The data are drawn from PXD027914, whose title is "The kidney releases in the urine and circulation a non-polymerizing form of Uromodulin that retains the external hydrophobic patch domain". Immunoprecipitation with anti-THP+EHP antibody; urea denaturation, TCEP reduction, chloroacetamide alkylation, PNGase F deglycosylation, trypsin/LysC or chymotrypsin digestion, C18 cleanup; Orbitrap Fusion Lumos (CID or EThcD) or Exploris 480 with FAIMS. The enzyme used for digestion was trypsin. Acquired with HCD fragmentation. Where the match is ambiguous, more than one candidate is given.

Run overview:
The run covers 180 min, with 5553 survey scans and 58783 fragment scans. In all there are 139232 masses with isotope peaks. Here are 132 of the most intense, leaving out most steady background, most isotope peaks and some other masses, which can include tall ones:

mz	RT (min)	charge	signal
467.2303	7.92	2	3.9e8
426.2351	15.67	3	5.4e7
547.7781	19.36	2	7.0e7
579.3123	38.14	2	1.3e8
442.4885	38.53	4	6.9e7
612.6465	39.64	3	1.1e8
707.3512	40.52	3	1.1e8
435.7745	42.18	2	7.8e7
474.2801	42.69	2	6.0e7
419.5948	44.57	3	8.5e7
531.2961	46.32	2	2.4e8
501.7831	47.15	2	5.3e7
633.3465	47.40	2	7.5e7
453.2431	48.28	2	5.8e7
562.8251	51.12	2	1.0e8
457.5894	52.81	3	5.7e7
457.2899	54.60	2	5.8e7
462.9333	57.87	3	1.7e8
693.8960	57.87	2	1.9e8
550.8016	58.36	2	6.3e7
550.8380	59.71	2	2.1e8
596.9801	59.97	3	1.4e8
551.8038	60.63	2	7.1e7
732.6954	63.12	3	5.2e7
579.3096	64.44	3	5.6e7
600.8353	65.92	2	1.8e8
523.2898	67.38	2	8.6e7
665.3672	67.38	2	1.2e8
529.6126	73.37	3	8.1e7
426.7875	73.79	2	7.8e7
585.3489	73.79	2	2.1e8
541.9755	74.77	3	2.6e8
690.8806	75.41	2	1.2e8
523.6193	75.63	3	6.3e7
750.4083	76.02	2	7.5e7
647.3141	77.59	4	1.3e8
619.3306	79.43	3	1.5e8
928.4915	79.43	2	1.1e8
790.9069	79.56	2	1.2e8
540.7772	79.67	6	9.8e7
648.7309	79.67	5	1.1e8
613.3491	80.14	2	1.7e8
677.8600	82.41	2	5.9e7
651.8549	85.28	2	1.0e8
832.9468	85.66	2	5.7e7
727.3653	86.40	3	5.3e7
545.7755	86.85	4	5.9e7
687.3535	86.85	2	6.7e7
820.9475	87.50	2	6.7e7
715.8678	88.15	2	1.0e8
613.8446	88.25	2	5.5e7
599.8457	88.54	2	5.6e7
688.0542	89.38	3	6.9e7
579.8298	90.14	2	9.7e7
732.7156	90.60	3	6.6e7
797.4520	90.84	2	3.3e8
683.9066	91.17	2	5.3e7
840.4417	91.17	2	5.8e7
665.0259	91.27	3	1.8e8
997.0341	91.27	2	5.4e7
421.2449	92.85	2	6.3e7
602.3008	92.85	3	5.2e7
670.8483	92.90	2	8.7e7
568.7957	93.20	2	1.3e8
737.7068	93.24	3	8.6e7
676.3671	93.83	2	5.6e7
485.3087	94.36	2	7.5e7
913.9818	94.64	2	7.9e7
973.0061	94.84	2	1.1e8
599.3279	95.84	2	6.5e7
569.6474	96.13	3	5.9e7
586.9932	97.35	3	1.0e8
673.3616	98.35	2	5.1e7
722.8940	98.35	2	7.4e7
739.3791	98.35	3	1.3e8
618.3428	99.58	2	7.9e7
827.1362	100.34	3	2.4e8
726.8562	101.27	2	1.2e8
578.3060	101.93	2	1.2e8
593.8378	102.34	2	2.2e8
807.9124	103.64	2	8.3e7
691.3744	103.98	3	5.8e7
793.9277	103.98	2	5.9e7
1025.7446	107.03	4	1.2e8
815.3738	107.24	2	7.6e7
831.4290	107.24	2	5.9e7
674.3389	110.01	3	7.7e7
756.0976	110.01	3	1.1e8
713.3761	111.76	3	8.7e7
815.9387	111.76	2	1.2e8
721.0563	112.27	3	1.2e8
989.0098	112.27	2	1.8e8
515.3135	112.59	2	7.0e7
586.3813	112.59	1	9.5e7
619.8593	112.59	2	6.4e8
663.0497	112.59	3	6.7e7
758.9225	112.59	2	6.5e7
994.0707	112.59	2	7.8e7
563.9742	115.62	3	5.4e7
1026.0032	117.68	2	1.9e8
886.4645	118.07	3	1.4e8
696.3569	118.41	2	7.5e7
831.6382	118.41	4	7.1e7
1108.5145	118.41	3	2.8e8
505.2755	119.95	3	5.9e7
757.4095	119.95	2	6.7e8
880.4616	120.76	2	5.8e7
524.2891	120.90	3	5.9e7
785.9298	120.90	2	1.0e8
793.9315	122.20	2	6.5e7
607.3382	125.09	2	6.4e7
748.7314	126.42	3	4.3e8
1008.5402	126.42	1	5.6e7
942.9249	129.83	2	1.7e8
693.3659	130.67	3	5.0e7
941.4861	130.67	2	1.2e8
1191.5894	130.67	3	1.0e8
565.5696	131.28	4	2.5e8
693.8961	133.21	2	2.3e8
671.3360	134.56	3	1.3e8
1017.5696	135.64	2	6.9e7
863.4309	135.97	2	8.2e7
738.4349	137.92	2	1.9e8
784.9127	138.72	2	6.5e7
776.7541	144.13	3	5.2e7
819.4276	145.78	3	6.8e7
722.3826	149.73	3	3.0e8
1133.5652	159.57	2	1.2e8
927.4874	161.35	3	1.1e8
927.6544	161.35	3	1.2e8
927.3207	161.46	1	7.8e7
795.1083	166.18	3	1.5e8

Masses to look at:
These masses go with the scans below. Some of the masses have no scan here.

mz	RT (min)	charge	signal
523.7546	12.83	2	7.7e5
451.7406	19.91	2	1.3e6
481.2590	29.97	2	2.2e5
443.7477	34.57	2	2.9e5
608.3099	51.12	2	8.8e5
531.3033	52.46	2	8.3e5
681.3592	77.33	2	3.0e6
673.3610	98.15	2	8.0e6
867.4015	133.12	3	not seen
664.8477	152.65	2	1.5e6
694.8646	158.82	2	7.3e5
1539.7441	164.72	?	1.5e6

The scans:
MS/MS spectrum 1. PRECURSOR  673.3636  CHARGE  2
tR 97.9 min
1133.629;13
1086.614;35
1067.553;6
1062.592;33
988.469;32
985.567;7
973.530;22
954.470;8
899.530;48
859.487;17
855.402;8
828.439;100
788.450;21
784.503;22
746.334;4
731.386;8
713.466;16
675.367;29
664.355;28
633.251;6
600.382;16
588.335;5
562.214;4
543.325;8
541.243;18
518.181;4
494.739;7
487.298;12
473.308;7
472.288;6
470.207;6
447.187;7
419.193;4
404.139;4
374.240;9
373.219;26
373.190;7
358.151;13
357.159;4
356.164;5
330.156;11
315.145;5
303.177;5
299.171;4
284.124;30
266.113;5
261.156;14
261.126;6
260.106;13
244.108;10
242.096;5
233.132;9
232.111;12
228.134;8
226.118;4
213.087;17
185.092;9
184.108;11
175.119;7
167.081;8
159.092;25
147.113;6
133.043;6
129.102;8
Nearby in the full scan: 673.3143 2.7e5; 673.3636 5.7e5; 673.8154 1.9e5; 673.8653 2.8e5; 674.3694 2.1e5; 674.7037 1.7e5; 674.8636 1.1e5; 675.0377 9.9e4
Explained peaks:
* 147.113 = y1
* 261.156 = y2
* 374.240 = y3
* 473.308 = y4
* 588.335 = y5
* 675.367 = y6
* 788.450 = y7
* 859.487 = y8
* 973.530 = y9
* 1086.614 = y10
* 260.106 = b2
* 373.190 = b3
* 129.102 = y1-H2O
* 242.096 = b2-H2O
* 356.164 = b3-NH3
* 470.207 = b4-NH3
* 541.243 = b5-NH3
* 855.402 = b8-H2O
* 954.470 = b9-H2O
* 1067.553 = b10-H2O
* 232.111 = a2
* 664.355 = precursor-H2O++
* 299.171 = int. LNA
Possible peptides:
- QMLNALSDVLNK [secure]

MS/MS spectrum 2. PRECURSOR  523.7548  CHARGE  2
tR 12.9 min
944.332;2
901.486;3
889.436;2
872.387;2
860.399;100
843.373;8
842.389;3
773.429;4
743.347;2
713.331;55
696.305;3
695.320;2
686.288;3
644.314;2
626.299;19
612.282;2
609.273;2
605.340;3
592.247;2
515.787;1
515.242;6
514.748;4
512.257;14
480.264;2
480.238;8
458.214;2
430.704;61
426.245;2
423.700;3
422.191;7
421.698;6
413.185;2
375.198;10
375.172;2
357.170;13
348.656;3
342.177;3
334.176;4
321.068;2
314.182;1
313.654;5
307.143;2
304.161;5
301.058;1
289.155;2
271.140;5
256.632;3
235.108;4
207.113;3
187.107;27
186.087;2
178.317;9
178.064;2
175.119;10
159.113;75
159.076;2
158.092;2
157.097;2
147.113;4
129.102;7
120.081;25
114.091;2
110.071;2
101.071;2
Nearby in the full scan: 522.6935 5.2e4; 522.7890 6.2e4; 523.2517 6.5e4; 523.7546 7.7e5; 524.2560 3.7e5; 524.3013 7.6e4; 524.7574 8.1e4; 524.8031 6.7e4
Explained peaks:
* 175.119 = y1
* 304.161 = y2
* 375.198 = y3
* 512.257 = y4
* 256.632 = y4++
* 626.299 = y5
* 313.654 = y5++
* 713.331 = y6
* 357.170 = y6++
* 860.399 = y7
* 430.704 = y7++
* 480.238 = y8++
* 187.107 = b2
* 334.176 = b3
* 743.347 = b7
* 872.387 = b8
* 158.092 = y1-NH3
* 609.273 = y5-NH3
* 695.320 = y6-H2O
* 696.305 = y6-NH3
* 348.656 = y6-NH3++
* 842.389 = y7-H2O
* 843.373 = y7-NH3
* 421.698 = y7-H2O++
* 422.191 = y7-NH3++
* 159.113 = a2
* 514.748 = precursor-H2O++
* 515.242 = precursor-NH3++
* 207.113 = int. FS-CO
* 235.108 = int. FS
* 110.071 = imm H
* 120.081 = imm F
Possible peptides:
- SVFSNHAER [secure]

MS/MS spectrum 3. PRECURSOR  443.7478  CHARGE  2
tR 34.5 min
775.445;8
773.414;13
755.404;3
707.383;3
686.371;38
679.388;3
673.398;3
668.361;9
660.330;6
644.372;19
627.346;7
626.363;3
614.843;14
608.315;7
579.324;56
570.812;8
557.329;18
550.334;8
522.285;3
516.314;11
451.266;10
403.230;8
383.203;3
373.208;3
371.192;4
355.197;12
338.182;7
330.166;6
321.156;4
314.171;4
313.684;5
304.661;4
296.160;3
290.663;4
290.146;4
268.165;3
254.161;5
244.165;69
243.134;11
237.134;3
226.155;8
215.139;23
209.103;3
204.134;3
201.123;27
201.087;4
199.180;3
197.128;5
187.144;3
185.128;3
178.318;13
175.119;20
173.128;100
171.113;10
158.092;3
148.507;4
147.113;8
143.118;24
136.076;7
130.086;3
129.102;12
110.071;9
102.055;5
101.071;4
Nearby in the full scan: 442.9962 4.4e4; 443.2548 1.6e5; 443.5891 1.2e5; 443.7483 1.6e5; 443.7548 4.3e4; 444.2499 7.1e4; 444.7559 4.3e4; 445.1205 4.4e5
Explained peaks:
* 147.113 = y1
* 244.165 = y2
* 373.208 = y3
* 557.329 = y5
* 686.371 = y6
* 201.123 = b2
* 330.166 = b3
* 129.102 = y1-H2O
* 130.086 = y1-NH3
* 226.155 = y2-H2O
* 355.197 = y3-H2O
* 668.361 = y6-H2O
* 173.128 = a2
* 185.128 = int. LA
* 201.087 = int. AE
* 215.139 = int. LE-CO
* 243.134 = int. LE
* 296.160 = int. ELA-H2O
* 314.171 = int. ELA
* 102.055 = imm E
Possible peptides:
- SLELAEPK [favoured]
Probably mixed in: VAPREPQVLYR (3+), giving b2 171.113, y1 175.119, b3 268.165, y2 338.182, y3 451.266, y4 550.334, y6 775.445

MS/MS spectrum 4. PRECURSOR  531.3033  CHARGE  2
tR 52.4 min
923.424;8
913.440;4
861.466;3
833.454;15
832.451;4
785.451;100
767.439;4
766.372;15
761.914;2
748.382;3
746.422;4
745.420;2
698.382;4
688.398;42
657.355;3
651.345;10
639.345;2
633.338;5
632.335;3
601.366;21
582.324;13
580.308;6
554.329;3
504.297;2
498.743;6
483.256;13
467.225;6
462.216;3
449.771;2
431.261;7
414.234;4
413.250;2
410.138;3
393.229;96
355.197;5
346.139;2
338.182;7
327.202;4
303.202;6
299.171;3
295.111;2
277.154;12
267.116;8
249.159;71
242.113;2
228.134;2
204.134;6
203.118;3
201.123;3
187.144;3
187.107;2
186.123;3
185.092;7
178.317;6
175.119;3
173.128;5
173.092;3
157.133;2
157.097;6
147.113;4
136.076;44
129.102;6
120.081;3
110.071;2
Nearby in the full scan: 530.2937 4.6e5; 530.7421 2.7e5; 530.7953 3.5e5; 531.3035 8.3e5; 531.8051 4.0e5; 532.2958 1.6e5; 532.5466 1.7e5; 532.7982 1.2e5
Explained peaks:
* 147.113 = y1
* 204.134 = y2
* 303.202 = y3
* 431.261 = y4
* 601.366 = y6
* 688.398 = y7
* 785.451 = y8
* 393.229 = y8++
* 449.771 = y9++
* 277.154 = b2
* 129.102 = y1-H2O
* 186.123 = y2-H2O
* 187.107 = y2-NH3
* 413.250 = y4-H2O
* 414.234 = y4-NH3
* 767.439 = y8-H2O
* 249.159 = a2
* 157.097 = int. VG
* 185.092 = int. PS
* 228.134 = int. QV
* 242.113 = int. PSG
* 299.171 = int. GIQ
* 355.197 = int. LPSG
* 483.256 = int. PSGIQ
* 582.324 = int. PSGIQV
* 136.076 = imm Y
Possible peptides:
- YLPSGIQVGK [secure]
Probably mixed in: M(+15.99)FDAIEYR (2+), giving y1 175.119, b2 295.111, y2 338.182, b3 410.138, y3 467.225, y4 580.308, y5 651.345, y6 766.372, y7 913.440

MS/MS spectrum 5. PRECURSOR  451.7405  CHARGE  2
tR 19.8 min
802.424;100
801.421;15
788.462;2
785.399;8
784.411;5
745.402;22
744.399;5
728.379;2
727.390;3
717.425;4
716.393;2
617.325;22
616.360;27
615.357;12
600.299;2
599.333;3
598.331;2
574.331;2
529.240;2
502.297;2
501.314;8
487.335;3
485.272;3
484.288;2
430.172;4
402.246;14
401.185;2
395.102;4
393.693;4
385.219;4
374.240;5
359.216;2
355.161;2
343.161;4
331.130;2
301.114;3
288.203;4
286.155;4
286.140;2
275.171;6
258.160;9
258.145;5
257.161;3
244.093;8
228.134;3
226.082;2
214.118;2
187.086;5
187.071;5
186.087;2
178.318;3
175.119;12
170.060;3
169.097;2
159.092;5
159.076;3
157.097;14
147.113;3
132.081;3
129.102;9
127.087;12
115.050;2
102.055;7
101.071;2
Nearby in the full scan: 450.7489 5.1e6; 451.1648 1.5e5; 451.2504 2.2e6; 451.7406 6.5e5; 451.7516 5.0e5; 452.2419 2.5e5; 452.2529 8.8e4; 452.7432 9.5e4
Explained peaks:
* 147.113 = y1
* 275.171 = y2
* 374.240 = y3
* 502.297 = y4
* 617.325 = y5
* 286.155 = b2
* 401.185 = b3
* 529.240 = b4
* 129.102 = y1-H2O
* 257.161 = y2-H2O
* 258.145 = y2-NH3
* 484.288 = y4-H2O
* 485.272 = y4-NH3
* 600.299 = y5-NH3
* 785.399 = y6-H2O
* 393.693 = y6-NH3++
* 258.160 = a2
* 101.071 = imm Q
* 159.092 = imm W
Possible peptides:
- VWDQVQK [probable]

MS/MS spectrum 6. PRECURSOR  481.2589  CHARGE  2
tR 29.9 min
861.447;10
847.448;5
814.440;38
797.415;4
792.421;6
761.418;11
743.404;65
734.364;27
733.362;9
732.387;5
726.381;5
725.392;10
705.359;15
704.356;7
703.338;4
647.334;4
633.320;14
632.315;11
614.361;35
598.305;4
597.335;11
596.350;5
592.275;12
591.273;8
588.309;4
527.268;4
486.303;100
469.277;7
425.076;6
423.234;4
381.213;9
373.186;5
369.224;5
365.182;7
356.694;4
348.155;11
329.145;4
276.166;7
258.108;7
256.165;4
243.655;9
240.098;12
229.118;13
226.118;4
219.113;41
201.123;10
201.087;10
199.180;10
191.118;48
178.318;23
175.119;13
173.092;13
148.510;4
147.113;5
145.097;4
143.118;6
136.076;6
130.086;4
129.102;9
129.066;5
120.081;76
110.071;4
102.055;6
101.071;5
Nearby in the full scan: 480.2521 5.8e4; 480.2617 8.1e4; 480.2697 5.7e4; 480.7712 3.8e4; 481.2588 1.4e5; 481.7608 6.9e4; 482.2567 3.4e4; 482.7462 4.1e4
Explained peaks:
* 175.119 = y1
* 276.166 = y2
* 486.303 = y4
* 243.655 = y4++
* 614.361 = y5
* 743.404 = y6
* 814.440 = y7
* 219.113 = b2
* 348.155 = b3
* 469.277 = y4-NH3
* 596.350 = y5-H2O
* 597.335 = y5-NH3
* 725.392 = y6-H2O
* 726.381 = y6-NH3
* 797.415 = y7-NH3
* 191.118 = a2
* 173.092 = int. AE-CO
* 201.087 = int. AE
* 226.118 = int. QP
* 240.098 = int. EQ-H2O
* 258.108 = int. EQ
* 329.145 = int. AEQ
* 101.071 = imm Q
* 102.055 = imm E
* 120.081 = imm F
Possible peptides:
- FAEQPLTR [secure]

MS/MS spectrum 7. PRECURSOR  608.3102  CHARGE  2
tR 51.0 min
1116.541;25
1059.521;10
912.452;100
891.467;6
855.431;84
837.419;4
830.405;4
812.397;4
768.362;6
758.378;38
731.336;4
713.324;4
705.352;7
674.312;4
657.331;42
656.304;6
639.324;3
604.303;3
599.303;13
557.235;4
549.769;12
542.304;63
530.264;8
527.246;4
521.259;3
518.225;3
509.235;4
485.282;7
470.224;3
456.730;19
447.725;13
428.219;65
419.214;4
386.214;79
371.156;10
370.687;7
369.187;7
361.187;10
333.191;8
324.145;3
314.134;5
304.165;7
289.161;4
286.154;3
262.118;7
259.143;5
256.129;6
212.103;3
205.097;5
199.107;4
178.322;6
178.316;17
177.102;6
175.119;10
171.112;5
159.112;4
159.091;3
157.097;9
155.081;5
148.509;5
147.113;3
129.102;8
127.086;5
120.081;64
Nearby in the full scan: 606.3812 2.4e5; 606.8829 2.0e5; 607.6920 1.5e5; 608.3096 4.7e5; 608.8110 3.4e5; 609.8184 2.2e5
Explained peaks:
* 175.119 = y1
* 289.161 = y2
* 386.214 = y3
* 485.282 = y4
* 542.304 = y5
* 657.331 = y6
* 758.378 = y7
* 855.431 = y8
* 428.219 = y8++
* 912.452 = y9
* 456.730 = y9++
* 1059.521 = y10
* 530.264 = y10++
* 1116.541 = y11
* 157.097 = b2
* 304.165 = b3
* 361.187 = b4
* 674.312 = b7
* 731.336 = b8
* 830.405 = b9
* 369.187 = y3-NH3
* 639.324 = y6-H2O
* 370.687 = y7-H2O++
* 837.419 = y8-H2O
* 419.214 = y8-H2O++
* 447.725 = y9-H2O++
* 521.259 = y10-H2O++
* 549.769 = y11-H2O++
* 286.154 = b3-H2O
* 656.304 = b7-H2O
* 713.324 = b8-H2O
* 812.397 = b9-H2O
* 129.102 = a2
* 333.191 = a4
* 599.303 = precursor-H2O++
* 127.086 = int. GP-CO
* 155.081 = int. GP
* 171.112 = int. PT-CO
* 177.102 = int. GF-CO
* 199.107 = int. PT
* 205.097 = int. GF
* 212.103 = int. PN
* 256.129 = int. GPT
* 262.118 = int. GFG
* 314.134 = int. PTD
* 371.156 = int. GPTD
* 470.224 = int. PTDGV
* 120.081 = imm F
Possible peptides:
- VGFGPTDGVPNR [secure]

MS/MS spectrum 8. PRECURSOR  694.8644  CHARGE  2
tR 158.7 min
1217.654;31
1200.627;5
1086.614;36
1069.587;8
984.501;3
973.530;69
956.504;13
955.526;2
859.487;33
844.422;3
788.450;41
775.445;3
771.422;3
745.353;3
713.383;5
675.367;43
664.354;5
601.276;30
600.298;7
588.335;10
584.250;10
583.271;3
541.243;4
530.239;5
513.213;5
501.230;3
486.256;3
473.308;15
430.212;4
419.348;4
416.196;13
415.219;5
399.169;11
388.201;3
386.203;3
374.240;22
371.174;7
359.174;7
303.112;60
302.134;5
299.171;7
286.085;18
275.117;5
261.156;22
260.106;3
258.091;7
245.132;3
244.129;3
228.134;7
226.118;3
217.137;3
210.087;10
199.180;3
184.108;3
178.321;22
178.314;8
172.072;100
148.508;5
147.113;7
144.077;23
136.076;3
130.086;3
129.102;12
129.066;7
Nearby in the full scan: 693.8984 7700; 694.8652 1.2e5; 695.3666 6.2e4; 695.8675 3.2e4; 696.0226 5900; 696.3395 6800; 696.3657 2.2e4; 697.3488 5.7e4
Against scan 1, this peptide measures about 43.00 Da heavier. Recurring here: scan 1's y3, y4, y5, y6, y7, y8, y9 and y10. Moved by the same mass: that scan's b2 to 303.112, b3 to 416.196.
Explained peaks:
* 147.113 = y1
* 261.156 = y2
* 374.240 = y3
* 473.308 = y4
* 588.335 = y5
* 675.367 = y6
* 788.450 = y7
* 859.487 = y8
* 973.530 = y9
* 1086.614 = y10
* 1217.654 = y11
* 172.072 = b1
* 303.112 = b2
* 416.196 = b3
* 530.239 = b4
* 601.276 = b5
* 129.102 = y1-H2O
* 130.086 = y1-NH3
* 244.129 = y2-NH3
* 771.422 = y7-NH3
* 955.526 = y9-H2O
* 956.504 = y9-NH3
* 1069.587 = y10-NH3
* 1200.627 = y11-NH3
* 286.085 = b2-NH3
* 399.169 = b3-NH3
* 513.213 = b4-NH3
* 584.250 = b5-NH3
* 144.077 = a1
* 275.117 = a2
* 388.201 = a3
* 217.137 = int. ML-CO
* 228.134 = int. LN
* 245.132 = int. ML
* 299.171 = int. LNA
* 302.134 = int. SDV
* 359.174 = int. MLN
* 386.203 = int. NALS
* 415.219 = int. LSDV
* 430.212 = int. MLNA
Possible peptides:
- (+43.01)-QMLNALSDVLNK [probable]

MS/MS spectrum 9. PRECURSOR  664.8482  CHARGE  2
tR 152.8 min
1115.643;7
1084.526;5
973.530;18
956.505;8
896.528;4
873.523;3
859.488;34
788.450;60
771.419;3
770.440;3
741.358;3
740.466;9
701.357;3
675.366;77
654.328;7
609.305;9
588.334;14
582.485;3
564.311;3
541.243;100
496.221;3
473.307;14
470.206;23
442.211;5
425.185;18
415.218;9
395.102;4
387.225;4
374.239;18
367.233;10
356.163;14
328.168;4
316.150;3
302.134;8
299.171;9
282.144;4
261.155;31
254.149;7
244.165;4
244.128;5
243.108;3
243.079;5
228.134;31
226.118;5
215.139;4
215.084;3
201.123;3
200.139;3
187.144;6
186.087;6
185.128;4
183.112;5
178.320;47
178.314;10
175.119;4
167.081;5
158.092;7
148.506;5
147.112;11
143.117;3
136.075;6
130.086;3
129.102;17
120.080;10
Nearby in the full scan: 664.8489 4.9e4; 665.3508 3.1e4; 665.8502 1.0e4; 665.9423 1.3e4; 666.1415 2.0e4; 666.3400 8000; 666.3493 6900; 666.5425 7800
Relative to scan 1, this peptide measures about 17.03 Da lighter. Recurring here: that scan's y2, y3, y4, y5, y6, y7, y8 and y9. Shifted by that mass: scan 1's b2 to 243.079, b3 to 356.163.
Explained peaks:
* 147.112 = y1
* 261.155 = y2
* 374.239 = y3
* 473.307 = y4
* 588.334 = y5
* 675.366 = y6
* 788.450 = y7
* 859.488 = y8
* 973.530 = y9
* 243.079 = b2
* 356.163 = b3
* 470.206 = b4
* 541.243 = b5
* 654.328 = b6
* 741.358 = b7
* 129.102 = y1-H2O
* 130.086 = y1-NH3
* 244.128 = y2-NH3
* 770.440 = y7-H2O
* 771.419 = y7-NH3
* 956.505 = y9-NH3
* 215.084 = a2
* 328.168 = a3
* 442.211 = a4
* 158.092 = int. NA-CO
* 183.112 = int. LS-H2O
* 185.128 = int. AL
* 186.087 = int. NA
* 200.139 = int. LN-CO
* 201.123 = int. LS
* 228.134 = int. LN
* 299.171 = int. LNA
* 302.134 = int. SDV
* 316.150 = int. LSD
* 415.218 = int. LSDV
Possible peptides:
- (-17.03)-QMLNALSDVLNK [secure]

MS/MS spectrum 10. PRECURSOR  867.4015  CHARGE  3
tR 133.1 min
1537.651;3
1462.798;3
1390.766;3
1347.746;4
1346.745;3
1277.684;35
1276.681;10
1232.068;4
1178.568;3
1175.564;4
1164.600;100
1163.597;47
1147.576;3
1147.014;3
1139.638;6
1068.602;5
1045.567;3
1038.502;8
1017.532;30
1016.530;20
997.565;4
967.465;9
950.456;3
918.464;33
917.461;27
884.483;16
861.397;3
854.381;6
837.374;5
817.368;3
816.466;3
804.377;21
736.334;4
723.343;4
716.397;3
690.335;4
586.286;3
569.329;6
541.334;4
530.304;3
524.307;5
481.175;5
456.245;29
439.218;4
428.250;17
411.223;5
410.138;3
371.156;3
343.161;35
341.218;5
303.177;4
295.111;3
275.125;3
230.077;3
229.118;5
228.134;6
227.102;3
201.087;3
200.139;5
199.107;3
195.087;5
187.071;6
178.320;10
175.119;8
Explained peaks:
* 175.119 = y1
* 723.343 = y6
* 854.381 = y7
* 967.465 = y8
* 1038.502 = y9
* 1175.564 = y10
* 1537.651 = y13
* 1147.014 = y20++
* 1232.068 = y22++
* 195.087 = b2
* 837.374 = b8
* 950.456 = b9
* 1178.568 = b11
* 817.368 = b15++
* 861.397 = precursor-H2O+++
Possible peptides:
- HGIDAVEDLLDSC(+57.02)HALMNYGVDR [favoured]
- HGIDAVEDLIDSC(+57.02)HALMNYGVDR [outside chance]
The sequence fits with Ile and with Leu.
Probably mixed in: LDNLIFVINC(+57.02)NLQR (2+), giving b2 229.118, y2 303.177, b3 343.161, b4 456.245, y4 530.304, b5 569.329, y5 690.335, b6 716.397, y6 804.377, y7 917.461, y8 1016.530, y9 1163.597, y10 1276.681

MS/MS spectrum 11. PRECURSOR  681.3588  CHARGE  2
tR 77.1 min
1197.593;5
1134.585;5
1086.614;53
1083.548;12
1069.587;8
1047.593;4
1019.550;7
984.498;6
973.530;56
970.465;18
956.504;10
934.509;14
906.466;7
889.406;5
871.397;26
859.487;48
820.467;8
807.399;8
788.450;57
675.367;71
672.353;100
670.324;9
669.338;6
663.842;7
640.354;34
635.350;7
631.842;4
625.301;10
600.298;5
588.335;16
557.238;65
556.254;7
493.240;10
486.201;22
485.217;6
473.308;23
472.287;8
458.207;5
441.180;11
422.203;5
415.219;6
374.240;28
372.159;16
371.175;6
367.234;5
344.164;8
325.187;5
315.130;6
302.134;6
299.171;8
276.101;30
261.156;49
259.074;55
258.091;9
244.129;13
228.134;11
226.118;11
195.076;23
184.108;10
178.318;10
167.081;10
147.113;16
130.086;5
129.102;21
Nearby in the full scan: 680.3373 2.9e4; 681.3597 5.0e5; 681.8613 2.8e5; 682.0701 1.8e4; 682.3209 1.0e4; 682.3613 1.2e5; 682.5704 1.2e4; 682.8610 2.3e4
Compared with scan 1, the neutral mass is about 15.99 Da heavier. Recurring here: scan 1's y3, y4, y5, y6, y7, y8, y9 and y10. Shifted by that mass: that scan's b2 to 276.101.
Explained peaks:
* 147.113 = y1
* 261.156 = y2
* 374.240 = y3
* 473.308 = y4
* 588.335 = y5
* 675.367 = y6
* 788.450 = y7
* 859.487 = y8
* 973.530 = y9
* 1086.614 = y10
* 276.101 = b2
* 889.406 = b8
* 129.102 = y1-H2O
* 130.086 = y1-NH3
* 244.129 = y2-NH3
* 956.504 = y9-NH3
* 1069.587 = y10-NH3
* 258.091 = b2-H2O
* 259.074 = b2-NH3
* 325.187 = b3-CH4SO
* 371.175 = b3-H2O
* 372.159 = b3-NH3
* 485.217 = b4-H2O
* 486.201 = b4-NH3
* 556.254 = b5-H2O
* 557.238 = b5-NH3
* 669.338 = b6-H2O
* 670.324 = b6-NH3
* 871.397 = b8-H2O
* 970.465 = b9-H2O
* 1083.548 = b10-H2O
* 1197.593 = b11-H2O
* 672.353 = precursor-H2O++
* 228.134 = int. LN
* 299.171 = int. LNA
* 302.134 = int. SDV
* 415.219 = int. LSDV
Possible peptides:
- QM(+15.99)LNALSDVLNK [secure]

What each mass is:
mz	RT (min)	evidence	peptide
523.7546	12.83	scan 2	SVFSNHAER
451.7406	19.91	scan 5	VWDQVQK
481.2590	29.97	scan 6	FAEQPLTR
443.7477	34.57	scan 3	SLELAEPK (uncertain)
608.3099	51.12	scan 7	VGFGPTDGVPNR
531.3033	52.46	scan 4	YLPSGIQVGK
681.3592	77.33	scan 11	QM(+15.99)LNALSDVLNK
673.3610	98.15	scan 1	QMLNALSDVLNK
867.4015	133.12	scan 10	HGIDAVEDLLDSC(+57.02)HALMNYGVDR (I or L uncertain)
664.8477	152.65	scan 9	(-17.03)-QMLNALSDVLNK
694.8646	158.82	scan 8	(+43.01)-QMLNALSDVLNK
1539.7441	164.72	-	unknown